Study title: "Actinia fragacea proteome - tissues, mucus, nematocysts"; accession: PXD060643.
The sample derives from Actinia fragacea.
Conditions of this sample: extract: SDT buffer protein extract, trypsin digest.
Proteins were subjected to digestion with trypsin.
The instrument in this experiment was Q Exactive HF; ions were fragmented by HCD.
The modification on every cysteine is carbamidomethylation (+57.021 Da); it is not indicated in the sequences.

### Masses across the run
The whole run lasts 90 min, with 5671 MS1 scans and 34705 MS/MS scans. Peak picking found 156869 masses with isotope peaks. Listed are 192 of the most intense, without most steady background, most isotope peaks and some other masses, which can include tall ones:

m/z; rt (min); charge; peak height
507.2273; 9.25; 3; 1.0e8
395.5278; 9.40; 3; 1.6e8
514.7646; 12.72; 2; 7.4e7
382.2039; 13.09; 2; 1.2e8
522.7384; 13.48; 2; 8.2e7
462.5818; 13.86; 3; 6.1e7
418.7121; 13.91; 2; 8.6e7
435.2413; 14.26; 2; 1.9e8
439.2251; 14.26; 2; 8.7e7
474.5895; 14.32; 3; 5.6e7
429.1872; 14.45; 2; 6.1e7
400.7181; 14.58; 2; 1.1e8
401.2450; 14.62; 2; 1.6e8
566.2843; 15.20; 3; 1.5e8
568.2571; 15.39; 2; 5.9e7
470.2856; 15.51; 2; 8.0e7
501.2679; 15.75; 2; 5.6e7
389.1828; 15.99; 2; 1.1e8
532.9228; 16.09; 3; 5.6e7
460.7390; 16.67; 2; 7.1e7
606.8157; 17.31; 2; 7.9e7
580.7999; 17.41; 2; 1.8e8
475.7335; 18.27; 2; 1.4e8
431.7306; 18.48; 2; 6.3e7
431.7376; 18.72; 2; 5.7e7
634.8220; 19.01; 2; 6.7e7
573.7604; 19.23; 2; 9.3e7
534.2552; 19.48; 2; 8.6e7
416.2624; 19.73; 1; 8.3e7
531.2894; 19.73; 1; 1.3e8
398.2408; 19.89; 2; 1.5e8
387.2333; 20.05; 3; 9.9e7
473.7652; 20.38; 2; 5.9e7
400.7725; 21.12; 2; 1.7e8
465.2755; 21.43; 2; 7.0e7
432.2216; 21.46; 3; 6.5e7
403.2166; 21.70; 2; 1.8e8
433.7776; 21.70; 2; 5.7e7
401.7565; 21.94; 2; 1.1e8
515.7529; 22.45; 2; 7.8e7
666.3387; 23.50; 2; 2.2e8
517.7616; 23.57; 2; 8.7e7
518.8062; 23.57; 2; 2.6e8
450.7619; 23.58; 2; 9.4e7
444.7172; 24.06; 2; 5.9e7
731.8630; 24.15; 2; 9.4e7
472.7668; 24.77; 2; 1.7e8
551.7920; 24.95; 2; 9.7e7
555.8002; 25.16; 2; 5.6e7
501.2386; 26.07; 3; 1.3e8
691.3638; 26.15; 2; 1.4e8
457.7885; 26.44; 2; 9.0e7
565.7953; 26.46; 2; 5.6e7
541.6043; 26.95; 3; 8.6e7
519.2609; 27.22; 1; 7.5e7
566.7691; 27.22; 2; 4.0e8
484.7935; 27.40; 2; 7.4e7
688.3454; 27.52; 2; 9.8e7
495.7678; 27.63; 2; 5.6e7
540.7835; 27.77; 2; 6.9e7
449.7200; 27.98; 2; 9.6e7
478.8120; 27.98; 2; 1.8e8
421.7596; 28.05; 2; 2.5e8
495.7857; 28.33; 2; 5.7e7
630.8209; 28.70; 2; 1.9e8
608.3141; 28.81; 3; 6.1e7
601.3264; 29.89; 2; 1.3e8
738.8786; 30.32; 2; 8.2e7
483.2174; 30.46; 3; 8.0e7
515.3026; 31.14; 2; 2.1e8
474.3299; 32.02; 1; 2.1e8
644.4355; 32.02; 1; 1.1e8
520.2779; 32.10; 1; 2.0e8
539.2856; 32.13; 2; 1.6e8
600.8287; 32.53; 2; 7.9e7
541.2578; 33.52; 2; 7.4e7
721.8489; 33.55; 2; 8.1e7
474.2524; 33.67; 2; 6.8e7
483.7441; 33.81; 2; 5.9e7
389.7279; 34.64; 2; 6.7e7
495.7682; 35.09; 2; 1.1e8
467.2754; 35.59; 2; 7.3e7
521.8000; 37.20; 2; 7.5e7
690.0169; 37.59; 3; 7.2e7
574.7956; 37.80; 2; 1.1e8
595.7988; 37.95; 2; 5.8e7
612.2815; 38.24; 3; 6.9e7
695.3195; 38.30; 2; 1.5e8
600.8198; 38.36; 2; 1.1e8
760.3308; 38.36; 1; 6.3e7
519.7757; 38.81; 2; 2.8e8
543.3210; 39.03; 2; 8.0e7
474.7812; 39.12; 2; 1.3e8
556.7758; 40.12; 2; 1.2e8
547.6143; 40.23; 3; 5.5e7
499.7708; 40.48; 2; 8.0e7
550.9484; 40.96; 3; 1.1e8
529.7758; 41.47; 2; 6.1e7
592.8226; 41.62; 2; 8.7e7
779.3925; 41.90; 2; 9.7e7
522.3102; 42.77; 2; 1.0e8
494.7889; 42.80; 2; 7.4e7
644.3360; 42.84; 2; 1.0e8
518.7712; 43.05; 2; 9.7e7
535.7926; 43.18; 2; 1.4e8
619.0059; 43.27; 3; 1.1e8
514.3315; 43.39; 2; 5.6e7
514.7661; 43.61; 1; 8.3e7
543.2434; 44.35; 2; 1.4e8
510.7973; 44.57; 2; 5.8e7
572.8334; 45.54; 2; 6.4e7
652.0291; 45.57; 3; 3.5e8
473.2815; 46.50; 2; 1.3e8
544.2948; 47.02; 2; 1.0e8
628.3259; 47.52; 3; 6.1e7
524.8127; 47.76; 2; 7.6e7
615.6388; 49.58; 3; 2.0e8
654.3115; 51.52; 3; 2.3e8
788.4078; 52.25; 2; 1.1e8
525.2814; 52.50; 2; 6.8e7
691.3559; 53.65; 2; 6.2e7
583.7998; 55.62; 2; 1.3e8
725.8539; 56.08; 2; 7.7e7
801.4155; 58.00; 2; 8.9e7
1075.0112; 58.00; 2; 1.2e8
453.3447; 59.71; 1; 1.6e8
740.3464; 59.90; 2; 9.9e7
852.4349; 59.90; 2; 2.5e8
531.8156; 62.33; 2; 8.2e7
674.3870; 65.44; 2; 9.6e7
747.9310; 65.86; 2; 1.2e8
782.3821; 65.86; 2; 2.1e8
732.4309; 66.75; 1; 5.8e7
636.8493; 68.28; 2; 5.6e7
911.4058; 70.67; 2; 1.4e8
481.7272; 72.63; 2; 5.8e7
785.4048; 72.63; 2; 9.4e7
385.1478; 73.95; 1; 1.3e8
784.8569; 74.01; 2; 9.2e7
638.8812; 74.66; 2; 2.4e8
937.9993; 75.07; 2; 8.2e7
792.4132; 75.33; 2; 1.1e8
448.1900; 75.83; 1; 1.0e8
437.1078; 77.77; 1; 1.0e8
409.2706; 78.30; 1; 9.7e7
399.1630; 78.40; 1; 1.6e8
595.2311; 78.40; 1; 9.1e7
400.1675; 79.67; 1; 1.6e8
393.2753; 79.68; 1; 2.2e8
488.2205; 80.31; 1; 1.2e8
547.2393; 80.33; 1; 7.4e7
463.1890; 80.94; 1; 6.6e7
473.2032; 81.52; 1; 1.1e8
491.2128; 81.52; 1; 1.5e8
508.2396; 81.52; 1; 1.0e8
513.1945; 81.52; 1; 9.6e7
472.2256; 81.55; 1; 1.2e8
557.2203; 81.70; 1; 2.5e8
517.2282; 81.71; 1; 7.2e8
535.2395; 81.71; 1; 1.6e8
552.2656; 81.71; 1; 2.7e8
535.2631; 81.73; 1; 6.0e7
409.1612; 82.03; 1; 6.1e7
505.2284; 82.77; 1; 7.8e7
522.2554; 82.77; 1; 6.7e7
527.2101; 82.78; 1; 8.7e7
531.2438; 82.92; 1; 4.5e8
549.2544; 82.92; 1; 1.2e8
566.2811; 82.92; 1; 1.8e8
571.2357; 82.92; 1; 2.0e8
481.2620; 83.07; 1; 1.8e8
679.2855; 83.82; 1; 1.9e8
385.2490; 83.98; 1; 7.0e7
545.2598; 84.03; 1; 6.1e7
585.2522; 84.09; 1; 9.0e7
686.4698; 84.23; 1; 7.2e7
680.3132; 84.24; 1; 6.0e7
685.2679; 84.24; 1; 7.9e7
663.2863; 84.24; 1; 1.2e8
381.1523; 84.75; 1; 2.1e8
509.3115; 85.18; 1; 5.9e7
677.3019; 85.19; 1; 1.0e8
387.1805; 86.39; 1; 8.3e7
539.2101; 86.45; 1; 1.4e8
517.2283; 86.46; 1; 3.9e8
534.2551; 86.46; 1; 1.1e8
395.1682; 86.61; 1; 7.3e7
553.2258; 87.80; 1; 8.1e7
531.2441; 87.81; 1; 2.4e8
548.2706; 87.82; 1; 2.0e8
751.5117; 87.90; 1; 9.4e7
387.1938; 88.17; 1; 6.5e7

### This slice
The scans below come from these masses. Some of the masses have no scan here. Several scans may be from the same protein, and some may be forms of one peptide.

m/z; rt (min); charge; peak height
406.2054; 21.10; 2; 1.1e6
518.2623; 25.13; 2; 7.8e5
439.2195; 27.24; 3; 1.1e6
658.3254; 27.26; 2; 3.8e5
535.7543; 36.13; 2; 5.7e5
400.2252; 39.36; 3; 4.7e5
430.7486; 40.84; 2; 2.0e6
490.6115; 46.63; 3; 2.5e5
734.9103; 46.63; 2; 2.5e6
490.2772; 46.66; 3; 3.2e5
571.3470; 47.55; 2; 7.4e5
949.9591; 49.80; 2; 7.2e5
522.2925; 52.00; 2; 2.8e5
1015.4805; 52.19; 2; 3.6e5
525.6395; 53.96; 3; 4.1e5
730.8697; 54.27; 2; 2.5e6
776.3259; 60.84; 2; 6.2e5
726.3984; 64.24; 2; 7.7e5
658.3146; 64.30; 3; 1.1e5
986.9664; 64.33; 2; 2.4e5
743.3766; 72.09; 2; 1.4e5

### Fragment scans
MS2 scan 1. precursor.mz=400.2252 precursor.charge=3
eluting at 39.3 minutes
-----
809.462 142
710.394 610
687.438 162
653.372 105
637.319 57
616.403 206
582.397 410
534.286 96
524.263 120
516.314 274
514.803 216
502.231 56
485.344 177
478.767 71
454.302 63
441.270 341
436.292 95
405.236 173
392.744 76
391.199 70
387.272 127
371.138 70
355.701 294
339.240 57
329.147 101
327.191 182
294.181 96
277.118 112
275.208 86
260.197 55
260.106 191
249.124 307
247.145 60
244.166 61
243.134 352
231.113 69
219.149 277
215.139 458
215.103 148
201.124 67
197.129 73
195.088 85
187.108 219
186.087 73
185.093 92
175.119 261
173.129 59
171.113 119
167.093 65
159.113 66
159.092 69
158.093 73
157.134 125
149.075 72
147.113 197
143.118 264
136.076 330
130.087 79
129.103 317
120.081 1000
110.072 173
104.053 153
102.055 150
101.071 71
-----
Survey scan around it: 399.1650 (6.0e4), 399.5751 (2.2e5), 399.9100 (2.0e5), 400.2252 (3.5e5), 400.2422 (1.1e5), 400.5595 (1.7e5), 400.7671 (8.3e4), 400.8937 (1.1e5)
Assignments: {"102.06": "imm E", "110.07": "imm H", "120.08": "imm F", "158.09": "y1-NH3", "167.09": "int GH-CO", "175.12": "y1", "195.09": "int GH", "215.14": "a2", "219.15": "int FV-CO", "243.13": "b2", "247.15": "int FV", "249.12": "int EF-CO", "277.12": "int EF", "327.19": "y5(2+)", "355.70": "y6(2+)", "387.27": "y3", "405.24": "y7(2+)", "478.77": "y8(2+)", "516.31": "y4", "534.29": "y9-H2O(2+)", "653.37": "y5", "710.39": "y6", "809.46": "y7"}
Possible sequences:
* LEFVGHEVLR | 0.99

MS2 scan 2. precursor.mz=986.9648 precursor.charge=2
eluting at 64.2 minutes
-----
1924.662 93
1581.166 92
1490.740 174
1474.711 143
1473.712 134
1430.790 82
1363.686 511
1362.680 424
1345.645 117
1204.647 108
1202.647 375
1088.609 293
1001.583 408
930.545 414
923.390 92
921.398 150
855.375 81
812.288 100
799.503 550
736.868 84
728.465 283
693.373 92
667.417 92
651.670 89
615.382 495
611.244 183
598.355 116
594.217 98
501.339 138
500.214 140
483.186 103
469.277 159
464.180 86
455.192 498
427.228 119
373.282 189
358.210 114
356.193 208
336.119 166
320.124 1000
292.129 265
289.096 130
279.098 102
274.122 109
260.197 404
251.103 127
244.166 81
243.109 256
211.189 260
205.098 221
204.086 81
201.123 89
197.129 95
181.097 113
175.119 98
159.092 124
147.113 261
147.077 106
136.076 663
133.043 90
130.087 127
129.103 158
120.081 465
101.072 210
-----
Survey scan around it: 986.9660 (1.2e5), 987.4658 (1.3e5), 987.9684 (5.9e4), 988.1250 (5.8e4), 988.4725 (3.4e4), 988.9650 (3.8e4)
Assignments: {"101.07": "imm Q", "120.08": "imm F", "129.10": "y1-H2O", "130.09": "y1-NH3", "133.04": "imm C(cam)", "136.08": "imm Y", "147.11": "y1", "205.10": "b2", "243.11": "int NQ", "251.10": "int DY-CO", "260.20": "y2", "274.12": "int AMA", "279.10": "int DY", "289.10": "int QC", "292.13": "a3", "320.12": "b3", "336.12": "int GDY", "356.19": "int LNQ", "373.28": "y3", "427.23": "int ALNQ", "455.19": "a4", "464.18": "int GDYQ", "469.28": "int LNQI", "483.19": "b4", "501.34": "y4", "594.22": "b5-NH3", "598.36": "y5-NH3", "611.24": "b5", "615.38": "y5", "728.47": "y6", "736.87": "y13-H2O(2+)", "799.50": "y7", "930.55": "y8", "1001.58": "y9", "1088.61": "y10", "1202.65": "y11", "1345.65": "y12-NH3", "1362.68": "y12", "1363.69": "y12 isotope", "1473.71": "y13-NH3", "1474.71": "y13-NH3 isotope", "1490.74": "y13"}
Possible sequences:
* FGDYQCNSAMALNQILK | 0.99

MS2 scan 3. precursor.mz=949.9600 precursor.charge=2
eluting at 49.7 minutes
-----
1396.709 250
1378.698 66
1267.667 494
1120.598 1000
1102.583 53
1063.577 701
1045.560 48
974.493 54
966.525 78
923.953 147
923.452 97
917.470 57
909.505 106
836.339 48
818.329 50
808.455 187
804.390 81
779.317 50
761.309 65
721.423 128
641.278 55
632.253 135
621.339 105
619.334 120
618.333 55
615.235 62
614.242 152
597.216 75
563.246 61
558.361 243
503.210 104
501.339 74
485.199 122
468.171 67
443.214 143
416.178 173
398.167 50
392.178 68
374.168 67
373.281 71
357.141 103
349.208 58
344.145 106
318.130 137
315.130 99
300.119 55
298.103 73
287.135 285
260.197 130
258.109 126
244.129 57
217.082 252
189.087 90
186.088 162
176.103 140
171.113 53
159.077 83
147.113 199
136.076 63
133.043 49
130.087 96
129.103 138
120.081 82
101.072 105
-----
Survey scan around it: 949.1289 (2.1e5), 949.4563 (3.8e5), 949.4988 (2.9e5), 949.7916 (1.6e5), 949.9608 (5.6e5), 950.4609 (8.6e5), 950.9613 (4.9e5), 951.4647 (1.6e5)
Assignments: {"101.07": "imm Q", "120.08": "imm F", "129.10": "y1-H2O", "130.09": "y1-NH3", "136.08": "imm Y", "147.11": "y1", "159.08": "int TG", "186.09": "int GQ", "189.09": "a2", "217.08": "b2", "258.11": "int QE", "260.20": "y2", "287.14": "int TGQ", "300.12": "b3-H2O", "315.13": "int GQE", "318.13": "b3", "357.14": "b4-H2O", "373.28": "y3", "416.18": "int ETGQ", "485.20": "b5-H2O", "501.34": "y5", "503.21": "b5", "558.36": "y6", "563.25": "int PGTSYG", "614.24": "b6-H2O", "632.25": "b6", "721.42": "y7", "761.31": "b7-H2O", "779.32": "b7", "808.46": "y8", "818.33": "b8-H2O", "836.34": "b8", "909.51": "y9", "966.53": "y10", "1045.56": "y11-H2O", "1063.58": "y11", "1102.58": "y12-H2O", "1120.60": "y12", "1267.67": "y13", "1378.70": "y14-H2O", "1396.71": "y14"}
Possible sequences:
* SETGQEFGPGTSYGGALIK | 0.99

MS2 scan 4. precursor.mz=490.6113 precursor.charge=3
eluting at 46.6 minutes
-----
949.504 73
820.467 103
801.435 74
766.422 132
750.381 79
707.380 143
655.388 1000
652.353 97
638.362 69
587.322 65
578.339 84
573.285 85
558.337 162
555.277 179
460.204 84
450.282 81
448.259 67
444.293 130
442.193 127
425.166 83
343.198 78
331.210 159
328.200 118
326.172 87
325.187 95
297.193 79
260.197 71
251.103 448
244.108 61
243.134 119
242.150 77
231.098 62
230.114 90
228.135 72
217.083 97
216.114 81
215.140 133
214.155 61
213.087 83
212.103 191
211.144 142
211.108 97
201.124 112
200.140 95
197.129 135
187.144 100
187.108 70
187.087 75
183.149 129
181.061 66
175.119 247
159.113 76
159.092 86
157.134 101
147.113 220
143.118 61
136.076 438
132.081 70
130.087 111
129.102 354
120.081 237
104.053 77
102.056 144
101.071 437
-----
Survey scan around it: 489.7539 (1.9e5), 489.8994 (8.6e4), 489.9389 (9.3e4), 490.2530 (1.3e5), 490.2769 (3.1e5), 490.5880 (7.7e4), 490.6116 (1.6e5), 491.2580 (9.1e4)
Assignments: {"101.07": "a1", "102.06": "imm E", "175.12": "y1", "212.10": "b2-H2O", "213.09": "b2-NH3", "230.11": "b2", "325.19": "int PNI", "328.20": "y6(2+)", "331.21": "y3", "442.19": "b4-H2O", "444.29": "y4", "460.20": "b4", "555.28": "b5-H2O", "558.34": "y5", "573.29": "b5", "638.36": "y6-NH3", "655.39": "y6", "766.42": "y7-NH3"}
Possible sequences:
* QTETLLQPNIGVR as its M+1 isotope | 0.99

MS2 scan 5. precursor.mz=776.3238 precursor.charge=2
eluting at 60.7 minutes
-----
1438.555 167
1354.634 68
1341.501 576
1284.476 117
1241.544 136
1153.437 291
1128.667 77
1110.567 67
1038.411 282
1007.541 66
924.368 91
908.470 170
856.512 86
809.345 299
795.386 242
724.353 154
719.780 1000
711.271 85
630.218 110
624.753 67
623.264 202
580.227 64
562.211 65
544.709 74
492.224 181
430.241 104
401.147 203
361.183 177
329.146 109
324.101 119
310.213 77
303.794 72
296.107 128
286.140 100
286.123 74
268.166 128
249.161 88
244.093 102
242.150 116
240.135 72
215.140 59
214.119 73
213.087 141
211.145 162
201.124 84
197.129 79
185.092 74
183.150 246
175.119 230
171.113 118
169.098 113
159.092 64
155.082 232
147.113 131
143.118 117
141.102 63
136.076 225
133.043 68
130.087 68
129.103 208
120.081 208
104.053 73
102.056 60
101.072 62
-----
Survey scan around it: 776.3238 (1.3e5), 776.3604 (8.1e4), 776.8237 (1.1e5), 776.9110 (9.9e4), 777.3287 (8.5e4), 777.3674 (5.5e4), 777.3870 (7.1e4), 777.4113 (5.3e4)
Assignments: {"102.06": "imm E", "104.05": "imm M", "155.08": "int PG", "159.09": "imm W", "175.12": "y1", "183.15": "a2", "211.15": "b2", "268.17": "b3", "286.12": "int PGM", "361.18": "y3", "401.15": "int PGMD", "492.22": "y4", "623.26": "y5", "630.22": "int PGMDND", "711.27": "y12-NH3(2+)", "719.78": "y12(2+)", "809.35": "y6", "924.37": "y7", "1038.41": "y8", "1153.44": "y9", "1284.48": "y10", "1341.50": "y11", "1438.56": "y12"}
Possible sequences:
* LPGMDNDWMMGER | 0.99

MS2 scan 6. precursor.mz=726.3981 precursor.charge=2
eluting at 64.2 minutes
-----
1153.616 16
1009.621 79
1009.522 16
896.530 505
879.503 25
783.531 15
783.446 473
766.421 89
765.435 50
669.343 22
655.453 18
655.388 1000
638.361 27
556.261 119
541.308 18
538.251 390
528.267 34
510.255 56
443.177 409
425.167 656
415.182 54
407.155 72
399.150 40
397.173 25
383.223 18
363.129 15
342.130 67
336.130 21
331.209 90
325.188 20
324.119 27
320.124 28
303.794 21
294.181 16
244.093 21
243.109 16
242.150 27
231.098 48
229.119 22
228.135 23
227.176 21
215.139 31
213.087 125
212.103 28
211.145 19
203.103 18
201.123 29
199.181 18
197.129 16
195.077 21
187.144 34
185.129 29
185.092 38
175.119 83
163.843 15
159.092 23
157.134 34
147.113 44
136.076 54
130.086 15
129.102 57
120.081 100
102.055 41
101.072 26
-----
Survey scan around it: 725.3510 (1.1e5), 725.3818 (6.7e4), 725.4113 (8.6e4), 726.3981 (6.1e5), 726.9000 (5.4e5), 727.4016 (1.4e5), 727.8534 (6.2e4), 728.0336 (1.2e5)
Assignments: {"101.07": "imm Q", "102.06": "imm E", "175.12": "y1", "185.09": "a2", "187.14": "int TL-CO", "195.08": "b2-H2O", "197.13": "int TL-H2O", "199.18": "int LL-CO", "203.10": "int TE-CO", "212.10": "int PN", "213.09": "b2", "215.14": "int TL", "227.18": "int LL", "228.14": "int NI", "231.10": "int TE", "242.15": "int LQ", "324.12": "b3-H2O", "325.19": "int PNI", "331.21": "y3", "342.13": "b3", "415.18": "a4", "425.17": "b4-H2O", "443.18": "b4", "528.27": "a5", "538.25": "b5-H2O", "541.31": "y5-NH3", "556.26": "b5", "638.36": "y6-NH3", "655.39": "y6", "669.34": "b6", "766.42": "y7-NH3", "783.45": "y7", "879.50": "y8-NH3", "896.53": "y8", "1009.62": "y9"}
Possible sequences:
* [-17.0265]-QTETLLQPNIGVR | 0.99

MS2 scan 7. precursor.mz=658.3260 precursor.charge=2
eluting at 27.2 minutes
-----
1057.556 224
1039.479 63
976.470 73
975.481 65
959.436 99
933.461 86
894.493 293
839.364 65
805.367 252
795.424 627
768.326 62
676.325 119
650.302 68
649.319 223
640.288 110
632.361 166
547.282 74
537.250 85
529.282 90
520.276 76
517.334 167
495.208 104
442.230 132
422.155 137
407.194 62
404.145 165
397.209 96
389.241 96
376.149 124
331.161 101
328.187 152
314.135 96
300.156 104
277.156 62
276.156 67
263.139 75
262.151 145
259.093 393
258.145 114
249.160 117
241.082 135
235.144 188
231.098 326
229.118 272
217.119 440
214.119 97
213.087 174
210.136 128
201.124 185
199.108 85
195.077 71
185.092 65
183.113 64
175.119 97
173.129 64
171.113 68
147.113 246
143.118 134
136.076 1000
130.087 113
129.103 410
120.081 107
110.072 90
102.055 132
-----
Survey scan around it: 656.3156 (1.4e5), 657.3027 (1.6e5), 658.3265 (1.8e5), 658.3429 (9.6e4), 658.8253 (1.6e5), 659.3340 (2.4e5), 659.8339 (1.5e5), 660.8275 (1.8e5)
Assignments: {"102.06": "a1", "129.10": "y1-H2O", "130.09": "y1-NH3", "136.08": "imm Y", "147.11": "y1", "231.10": "a2", "235.14": "int YV-CO", "241.08": "b2-H2O", "258.15": "y2-H2O", "259.09": "b2", "263.14": "int YV", "276.16": "y2", "389.24": "y3", "404.15": "b3-H2O", "407.19": "int YDK", "422.16": "b3", "517.33": "y4", "520.28": "y8-H2O(2+)", "529.28": "y8(2+)", "632.36": "y5", "649.32": "precursor-H2O(2+)", "795.42": "y6", "894.49": "y7", "1057.56": "y8"}
Possible sequences:
* EEYVYDKLEK | 0.99

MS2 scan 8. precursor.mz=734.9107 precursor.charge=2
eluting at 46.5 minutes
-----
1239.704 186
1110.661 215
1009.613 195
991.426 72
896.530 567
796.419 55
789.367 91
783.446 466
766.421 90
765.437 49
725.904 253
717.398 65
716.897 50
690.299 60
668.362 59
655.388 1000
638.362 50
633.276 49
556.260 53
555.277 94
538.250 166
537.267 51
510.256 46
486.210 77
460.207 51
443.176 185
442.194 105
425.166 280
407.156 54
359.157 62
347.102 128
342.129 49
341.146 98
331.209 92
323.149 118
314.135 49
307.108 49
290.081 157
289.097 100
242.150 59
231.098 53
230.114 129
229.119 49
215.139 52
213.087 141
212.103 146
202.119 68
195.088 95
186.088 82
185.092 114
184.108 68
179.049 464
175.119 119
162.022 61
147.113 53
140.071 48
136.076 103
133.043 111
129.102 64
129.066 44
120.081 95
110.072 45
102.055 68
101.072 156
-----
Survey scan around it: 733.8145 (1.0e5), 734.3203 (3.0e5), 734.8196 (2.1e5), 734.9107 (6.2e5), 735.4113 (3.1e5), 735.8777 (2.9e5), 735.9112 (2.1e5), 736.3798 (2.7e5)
Relative to scan 6, this peptide measures about 17.03 Da heavier. The peaks in common include scan 6's y1, y3, y6, y7, y8 and y9. Moved by the same mass: that scan's b2 to 230.11, b3 to 359.16, b4 to 460.21.
Assignments: {"101.07": "a1", "102.06": "imm E", "175.12": "y1", "202.12": "a2", "212.10": "b2-H2O", "213.09": "b2-NH3", "215.14": "int TL", "230.11": "b2", "231.10": "int TE", "242.15": "int LQ", "331.21": "y3", "341.15": "b3-H2O", "342.13": "b3-NH3", "359.16": "b3", "442.19": "b4-H2O", "443.18": "b4-NH3", "460.21": "b4", "555.28": "b5-H2O", "556.26": "b5-NH3", "638.36": "y6-NH3", "655.39": "y6", "668.36": "b6-H2O", "725.90": "precursor-H2O(2+)", "766.42": "y7-NH3", "783.45": "y7", "796.42": "b7-H2O", "896.53": "y8", "1009.61": "y9", "1110.66": "y10", "1239.70": "y11"}
Possible sequences:
* QTETLLQPNIGVR | 0.99

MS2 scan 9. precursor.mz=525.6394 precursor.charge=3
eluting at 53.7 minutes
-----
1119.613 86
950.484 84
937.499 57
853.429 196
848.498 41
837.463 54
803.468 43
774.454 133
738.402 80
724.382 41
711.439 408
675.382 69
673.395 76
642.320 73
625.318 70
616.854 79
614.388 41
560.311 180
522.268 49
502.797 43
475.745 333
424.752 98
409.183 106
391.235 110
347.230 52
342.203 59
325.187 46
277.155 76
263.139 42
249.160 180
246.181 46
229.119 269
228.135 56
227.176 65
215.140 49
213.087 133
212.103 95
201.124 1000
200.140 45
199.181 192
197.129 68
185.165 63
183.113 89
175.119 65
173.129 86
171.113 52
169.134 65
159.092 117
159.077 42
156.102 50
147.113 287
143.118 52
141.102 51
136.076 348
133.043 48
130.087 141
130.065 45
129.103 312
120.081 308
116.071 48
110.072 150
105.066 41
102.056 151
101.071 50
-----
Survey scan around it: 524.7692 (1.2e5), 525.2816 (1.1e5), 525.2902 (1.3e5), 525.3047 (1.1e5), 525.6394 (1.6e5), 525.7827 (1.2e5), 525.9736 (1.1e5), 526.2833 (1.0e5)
Assignments: {"110.07": "imm H", "129.10": "y1-H2O", "130.09": "y1-NH3", "143.12": "int AV-CO", "147.11": "y1", "171.11": "int AV", "199.18": "int IL-CO", "201.12": "a2", "215.14": "y4-NH3(2+)", "227.18": "int IL", "229.12": "b2", "246.18": "y2", "342.20": "b3", "347.23": "y3", "409.18": "int N[+0.9840]GVH", "424.75": "y8(2+)", "502.80": "y10(2+)", "560.31": "y11(2+)", "614.39": "y6", "616.85": "y12(2+)", "673.40": "y13(2+)", "711.44": "y7", "848.50": "y8", "1119.61": "y11"}
Possible sequences:
* DILIN[+0.9840]GVHPPAVTVK as its M+1 isotope | 0.90

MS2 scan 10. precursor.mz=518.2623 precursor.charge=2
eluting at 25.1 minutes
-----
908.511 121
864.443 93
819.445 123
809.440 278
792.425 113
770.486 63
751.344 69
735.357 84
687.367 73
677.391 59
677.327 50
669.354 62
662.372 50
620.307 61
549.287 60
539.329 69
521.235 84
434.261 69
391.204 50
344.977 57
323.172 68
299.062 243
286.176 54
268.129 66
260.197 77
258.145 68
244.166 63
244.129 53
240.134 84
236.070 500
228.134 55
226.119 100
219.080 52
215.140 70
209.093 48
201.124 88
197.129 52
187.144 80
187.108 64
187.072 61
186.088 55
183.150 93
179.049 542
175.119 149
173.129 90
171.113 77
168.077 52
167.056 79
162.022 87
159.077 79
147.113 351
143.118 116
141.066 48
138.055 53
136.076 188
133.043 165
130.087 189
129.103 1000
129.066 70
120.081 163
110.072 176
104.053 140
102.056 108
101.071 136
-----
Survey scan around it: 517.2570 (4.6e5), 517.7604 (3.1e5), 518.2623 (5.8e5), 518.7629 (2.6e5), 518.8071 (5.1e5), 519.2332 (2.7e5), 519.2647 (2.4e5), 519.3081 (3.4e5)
Assignments: {"102.06": "imm E", "133.04": "imm C(cam)", "179.05": "y1", "236.07": "y2", "669.35": "b6-H2O", "687.37": "b6"}
Possible sequences:
* KTNLETLGC | 0.70

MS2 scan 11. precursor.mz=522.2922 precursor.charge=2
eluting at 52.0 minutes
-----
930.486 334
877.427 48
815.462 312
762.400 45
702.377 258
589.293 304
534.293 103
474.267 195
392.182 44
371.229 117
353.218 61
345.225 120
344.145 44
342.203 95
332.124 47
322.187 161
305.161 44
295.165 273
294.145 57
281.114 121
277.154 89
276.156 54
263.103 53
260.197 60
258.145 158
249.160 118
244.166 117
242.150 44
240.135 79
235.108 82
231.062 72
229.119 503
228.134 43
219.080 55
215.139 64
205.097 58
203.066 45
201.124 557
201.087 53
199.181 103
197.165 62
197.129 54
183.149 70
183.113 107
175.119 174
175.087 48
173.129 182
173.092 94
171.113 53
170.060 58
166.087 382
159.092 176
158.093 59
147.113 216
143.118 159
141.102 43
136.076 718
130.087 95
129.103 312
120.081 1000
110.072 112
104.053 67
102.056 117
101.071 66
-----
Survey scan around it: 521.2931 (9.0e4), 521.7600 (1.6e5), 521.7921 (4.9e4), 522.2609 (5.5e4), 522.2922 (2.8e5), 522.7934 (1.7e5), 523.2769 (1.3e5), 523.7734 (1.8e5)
Assignments: {"102.06": "imm E", "158.09": "y1-NH3", "175.12": "y1", "201.12": "a2", "229.12": "b2", "342.20": "b3", "345.23": "y3", "474.27": "y4", "589.29": "y5", "702.38": "y6", "815.46": "y7", "930.49": "y8"}
Possible sequences:
* IDLLDEGIR | 0.99

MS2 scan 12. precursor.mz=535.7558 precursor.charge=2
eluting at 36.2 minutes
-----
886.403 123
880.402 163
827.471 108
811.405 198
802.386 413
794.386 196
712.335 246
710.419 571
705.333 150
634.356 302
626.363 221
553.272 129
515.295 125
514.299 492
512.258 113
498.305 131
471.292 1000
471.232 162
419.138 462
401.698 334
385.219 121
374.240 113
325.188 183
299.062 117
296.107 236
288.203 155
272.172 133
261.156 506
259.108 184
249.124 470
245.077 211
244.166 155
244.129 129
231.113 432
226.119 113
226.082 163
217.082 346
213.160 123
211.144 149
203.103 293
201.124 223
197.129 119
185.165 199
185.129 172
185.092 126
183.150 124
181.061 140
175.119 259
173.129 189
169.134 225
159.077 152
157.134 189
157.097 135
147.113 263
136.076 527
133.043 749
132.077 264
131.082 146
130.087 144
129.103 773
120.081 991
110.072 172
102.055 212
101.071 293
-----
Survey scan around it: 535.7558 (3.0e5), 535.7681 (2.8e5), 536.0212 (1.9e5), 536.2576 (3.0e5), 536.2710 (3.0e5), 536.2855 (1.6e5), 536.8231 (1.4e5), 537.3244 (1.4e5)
Assignments: {"102.06": "a1", "120.08": "imm F", "129.10": "y1-H2O", "130.09": "y1-NH3", "133.04": "imm C(cam)", "136.08": "imm Y", "147.11": "y1", "244.13": "y2-NH3", "249.12": "a2", "259.11": "b2-H2O", "261.16": "y2", "325.19": "int PLN", "374.24": "y3", "419.14": "b3-H2O", "471.23": "y7(2+)", "471.29": "y4", "634.36": "y5", "794.39": "y6"}
Possible sequences:
* EFCYPLNK | 0.99
Apparently also in the isolation window: LRDLQQNFDAQVAEHAER (4+), giving y1 175.12, b3 385.22, b4 498.31, y4 512.26, b5 626.36, y6 712.34, y7 811.41

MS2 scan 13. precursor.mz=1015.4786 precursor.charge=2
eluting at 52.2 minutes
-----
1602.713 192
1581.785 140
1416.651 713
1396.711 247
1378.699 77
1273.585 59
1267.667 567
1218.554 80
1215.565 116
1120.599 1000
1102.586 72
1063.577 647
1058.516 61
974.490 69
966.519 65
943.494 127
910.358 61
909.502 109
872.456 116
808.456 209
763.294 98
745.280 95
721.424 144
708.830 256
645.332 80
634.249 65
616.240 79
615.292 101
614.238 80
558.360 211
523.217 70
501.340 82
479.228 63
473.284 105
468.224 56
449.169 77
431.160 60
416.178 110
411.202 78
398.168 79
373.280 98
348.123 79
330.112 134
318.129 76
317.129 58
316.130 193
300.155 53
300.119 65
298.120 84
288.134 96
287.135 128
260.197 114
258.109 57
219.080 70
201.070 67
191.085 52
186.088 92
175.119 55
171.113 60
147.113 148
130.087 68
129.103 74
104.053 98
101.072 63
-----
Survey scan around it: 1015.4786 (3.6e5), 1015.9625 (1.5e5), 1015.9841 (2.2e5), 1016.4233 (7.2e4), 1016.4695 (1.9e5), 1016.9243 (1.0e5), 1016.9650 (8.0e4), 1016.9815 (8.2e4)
Relative to scan 3, this peptide measures about 131.04 Da heavier. Shared peaks include scan 3's y7, y8, y9, y10, y11, y12, y13 and y14. Shifted by that mass: scan 3's b2 to 348.12 (b3 here), b3 to 449.17 (b4 here), b5 to 634.25 (b6 here), b6 to 763.29 (b7 here), b7 to 910.36 (b8 here).
Assignments: {"101.07": "imm Q", "104.05": "imm M", "129.10": "y1-H2O", "130.09": "y1-NH3", "147.11": "y1", "186.09": "int GQ", "191.09": "a2", "201.07": "b2-H2O", "219.08": "b2", "258.11": "int QE", "260.20": "y2", "287.14": "int TGQ", "300.12": "int SET-H2O", "318.13": "int SET", "330.11": "b3-H2O", "348.12": "b3", "373.28": "y3", "416.18": "int ETGQ", "431.16": "b4-H2O", "449.17": "b4", "501.34": "y5", "558.36": "y6", "616.24": "b6-H2O", "634.25": "b6", "721.42": "y7", "745.28": "b7-H2O", "763.29": "b7", "808.46": "y8", "909.50": "y9", "910.36": "b8", "966.52": "y10", "1063.58": "y11", "1102.59": "y12-H2O", "1120.60": "y12", "1267.67": "y13", "1378.70": "y14-H2O", "1396.71": "y14", "1581.79": "y16"}
Possible sequences:
* MSETGQEFGPGTSYGGALIK | 0.99

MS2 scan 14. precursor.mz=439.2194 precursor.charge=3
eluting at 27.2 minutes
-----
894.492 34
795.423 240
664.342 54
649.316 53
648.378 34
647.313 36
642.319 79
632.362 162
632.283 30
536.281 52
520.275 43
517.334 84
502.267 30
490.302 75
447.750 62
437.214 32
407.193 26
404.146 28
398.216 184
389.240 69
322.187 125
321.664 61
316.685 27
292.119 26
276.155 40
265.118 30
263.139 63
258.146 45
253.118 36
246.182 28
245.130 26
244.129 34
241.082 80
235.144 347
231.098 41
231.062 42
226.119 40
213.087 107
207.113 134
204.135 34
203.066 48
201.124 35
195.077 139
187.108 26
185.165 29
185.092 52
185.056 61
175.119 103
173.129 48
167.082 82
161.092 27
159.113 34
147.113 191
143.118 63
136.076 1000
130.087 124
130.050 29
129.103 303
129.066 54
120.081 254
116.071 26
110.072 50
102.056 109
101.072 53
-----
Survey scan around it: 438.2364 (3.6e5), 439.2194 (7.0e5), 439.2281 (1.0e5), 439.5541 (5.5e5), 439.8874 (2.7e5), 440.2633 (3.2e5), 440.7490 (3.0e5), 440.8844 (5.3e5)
Same neutral mass as scan 7, at another charge and at about the same time. Shared peaks include scan 7's y1, y2, y3, y4, y5, y6 and y7.
Assignments: {"102.06": "a1", "129.10": "y1-H2O", "130.09": "y1-NH3", "136.08": "imm Y", "147.11": "y1", "231.10": "a2", "235.14": "int YV-CO", "241.08": "b2-H2O", "244.13": "int DK", "258.15": "y2-H2O", "263.14": "int YV", "276.16": "y2", "316.69": "y5(2+)", "389.24": "y3", "398.22": "y6(2+)", "404.15": "b3-H2O", "407.19": "int YDK", "447.75": "y7(2+)", "517.33": "y4", "520.28": "y8-H2O(2+)", "632.36": "y5", "795.42": "y6", "894.49": "y7"}
Possible sequences:
* EEYVYDKLEK | 0.99

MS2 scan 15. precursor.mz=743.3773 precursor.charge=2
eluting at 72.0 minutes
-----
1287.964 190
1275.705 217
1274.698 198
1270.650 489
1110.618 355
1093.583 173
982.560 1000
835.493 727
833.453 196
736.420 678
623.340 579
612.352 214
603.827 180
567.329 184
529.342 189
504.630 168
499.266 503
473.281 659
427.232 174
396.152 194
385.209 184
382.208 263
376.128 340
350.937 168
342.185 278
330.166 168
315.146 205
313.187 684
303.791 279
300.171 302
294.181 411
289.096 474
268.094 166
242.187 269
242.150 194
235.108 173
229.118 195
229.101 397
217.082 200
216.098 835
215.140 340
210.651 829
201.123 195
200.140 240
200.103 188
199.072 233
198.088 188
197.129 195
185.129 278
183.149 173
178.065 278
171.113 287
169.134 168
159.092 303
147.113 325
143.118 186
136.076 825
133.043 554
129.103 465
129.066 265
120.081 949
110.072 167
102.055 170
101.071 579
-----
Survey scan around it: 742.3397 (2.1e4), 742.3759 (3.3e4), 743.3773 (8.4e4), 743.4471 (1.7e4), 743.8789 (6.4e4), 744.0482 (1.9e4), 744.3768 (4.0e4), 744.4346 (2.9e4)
Assignments: {"101.07": "imm Q", "102.06": "imm E", "120.08": "imm F", "129.10": "y1-H2O", "133.04": "imm C(cam)", "147.11": "y1", "198.09": "b2-H2O", "199.07": "b2-NH3", "216.10": "b2", "294.18": "y2", "330.17": "int LSE", "376.13": "b3", "623.34": "y5", "736.42": "y6", "835.49": "y7", "982.56": "y8", "1093.58": "y9-NH3", "1110.62": "y9", "1270.65": "y10"}
Possible sequences:
* TNCQFVLSELFK | 0.99

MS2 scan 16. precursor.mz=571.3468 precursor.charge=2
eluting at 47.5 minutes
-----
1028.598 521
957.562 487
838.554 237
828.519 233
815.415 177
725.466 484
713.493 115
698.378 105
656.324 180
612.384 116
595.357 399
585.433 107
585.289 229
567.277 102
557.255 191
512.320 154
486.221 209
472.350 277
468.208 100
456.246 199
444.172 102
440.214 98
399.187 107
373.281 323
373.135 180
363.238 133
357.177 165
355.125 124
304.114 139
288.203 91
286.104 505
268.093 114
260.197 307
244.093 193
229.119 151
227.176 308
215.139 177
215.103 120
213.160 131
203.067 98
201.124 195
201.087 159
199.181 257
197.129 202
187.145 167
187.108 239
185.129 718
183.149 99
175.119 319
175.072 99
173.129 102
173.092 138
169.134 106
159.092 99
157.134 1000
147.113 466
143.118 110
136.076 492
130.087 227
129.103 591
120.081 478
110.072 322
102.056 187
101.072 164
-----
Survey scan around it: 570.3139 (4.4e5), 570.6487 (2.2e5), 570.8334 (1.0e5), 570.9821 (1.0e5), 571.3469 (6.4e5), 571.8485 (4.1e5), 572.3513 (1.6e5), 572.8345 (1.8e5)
Assignments: {"101.07": "imm Q", "102.06": "imm E", "129.10": "y1-H2O", "130.09": "y1-NH3", "147.11": "y1", "157.13": "a2", "185.13": "b2", "260.20": "y2", "355.13": "int EDQ-H2O", "357.18": "int DQI", "373.14": "int EDQ", "373.28": "y3", "444.17": "int AEDQ", "456.25": "int DQIV", "472.35": "y4", "486.22": "int EDQI", "557.26": "b5", "585.43": "y5", "713.49": "y6", "828.52": "y7", "957.56": "y8", "1028.60": "y9"}
Possible sequences:
* IAEDQIVILK | 0.99

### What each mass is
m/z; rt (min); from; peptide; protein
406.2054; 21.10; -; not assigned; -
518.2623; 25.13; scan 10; KTNLETLGC (uncertain); Endophilin-B1-like isoform X2 (A0A6P8IXB0), if the peptide is right
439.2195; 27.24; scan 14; EEYVYDKLEK; Endophilin-B1-like isoform X2 (A0A6P8IXB0)
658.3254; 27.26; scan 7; EEYVYDKLEK; Endophilin-B1-like isoform X2 (A0A6P8IXB0)
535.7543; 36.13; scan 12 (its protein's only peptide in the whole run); EFCYPLNK; Kynureninase (A0A6P8GX72) (rests on one peptide)
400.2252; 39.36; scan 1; LEFVGHEVLR; arginine--tRNA ligase (A0A6P8HB84)
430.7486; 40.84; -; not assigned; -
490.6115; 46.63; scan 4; QTETLLQPNIGVR as its M+1 isotope; Endophilin-B1-like isoform X2 (A0A6P8IXB0)
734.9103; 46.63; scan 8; QTETLLQPNIGVR; Endophilin-B1-like isoform X2 (A0A6P8IXB0)
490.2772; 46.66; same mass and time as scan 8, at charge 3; QTETLLQPNIGVR; Endophilin-B1-like isoform X2 (A0A6P8IXB0)
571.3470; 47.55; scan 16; IAEDQIVILK; arginine--tRNA ligase (A0A6P8HB84)
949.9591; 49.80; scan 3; SETGQEFGPGTSYGGALIK; Endophilin-B1-like isoform X2 (A0A6P8IXB0)
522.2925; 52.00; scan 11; IDLLDEGIR; arginine--tRNA ligase (A0A6P8HB84)
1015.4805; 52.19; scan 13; MSETGQEFGPGTSYGGALIK; Endophilin-B1-like isoform X2 (A0A6P8IXB0)
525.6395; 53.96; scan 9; DILIN[+0.9840]GVHPPAVTVK as its M+1 isotope; arginine--tRNA ligase (A0A6P8HB84)
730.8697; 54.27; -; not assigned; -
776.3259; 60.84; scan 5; LPGMDNDWMMGER; Endophilin-B1-like isoform X2 (A0A6P8IXB0)
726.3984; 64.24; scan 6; [-17.0265]-QTETLLQPNIGVR; Endophilin-B1-like isoform X2 (A0A6P8IXB0)
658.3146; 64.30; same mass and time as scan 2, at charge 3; FGDYQCNSAMALNQILK; arginine--tRNA ligase (A0A6P8HB84)
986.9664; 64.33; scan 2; FGDYQCNSAMALNQILK; arginine--tRNA ligase (A0A6P8HB84)
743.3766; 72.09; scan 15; TNCQFVLSELFK; arginine--tRNA ligase (A0A6P8HB84)

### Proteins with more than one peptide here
- Scans 1, 2, 9, 11, 15 and 16: 6 peptides of arginine--tRNA ligase (LOC116289578, A0A6P8HB84, Actinia tenebrosa). These scans cover residues 68-77, 137-148, 173-189, 240-254, 288-297 and 526-534 of its 723 residues.
- Scans 3, 4, 5, 6, 7, 8, 13 and 14: 5 peptides of Endophilin-B1-like isoform X2 (LOC116304926, A0A6P8IXB0, Actinia tenebrosa). These scans cover residues 74-86, 88-97, 113-132 and 331-343 of its 359 residues. Scan 10 may belong here too.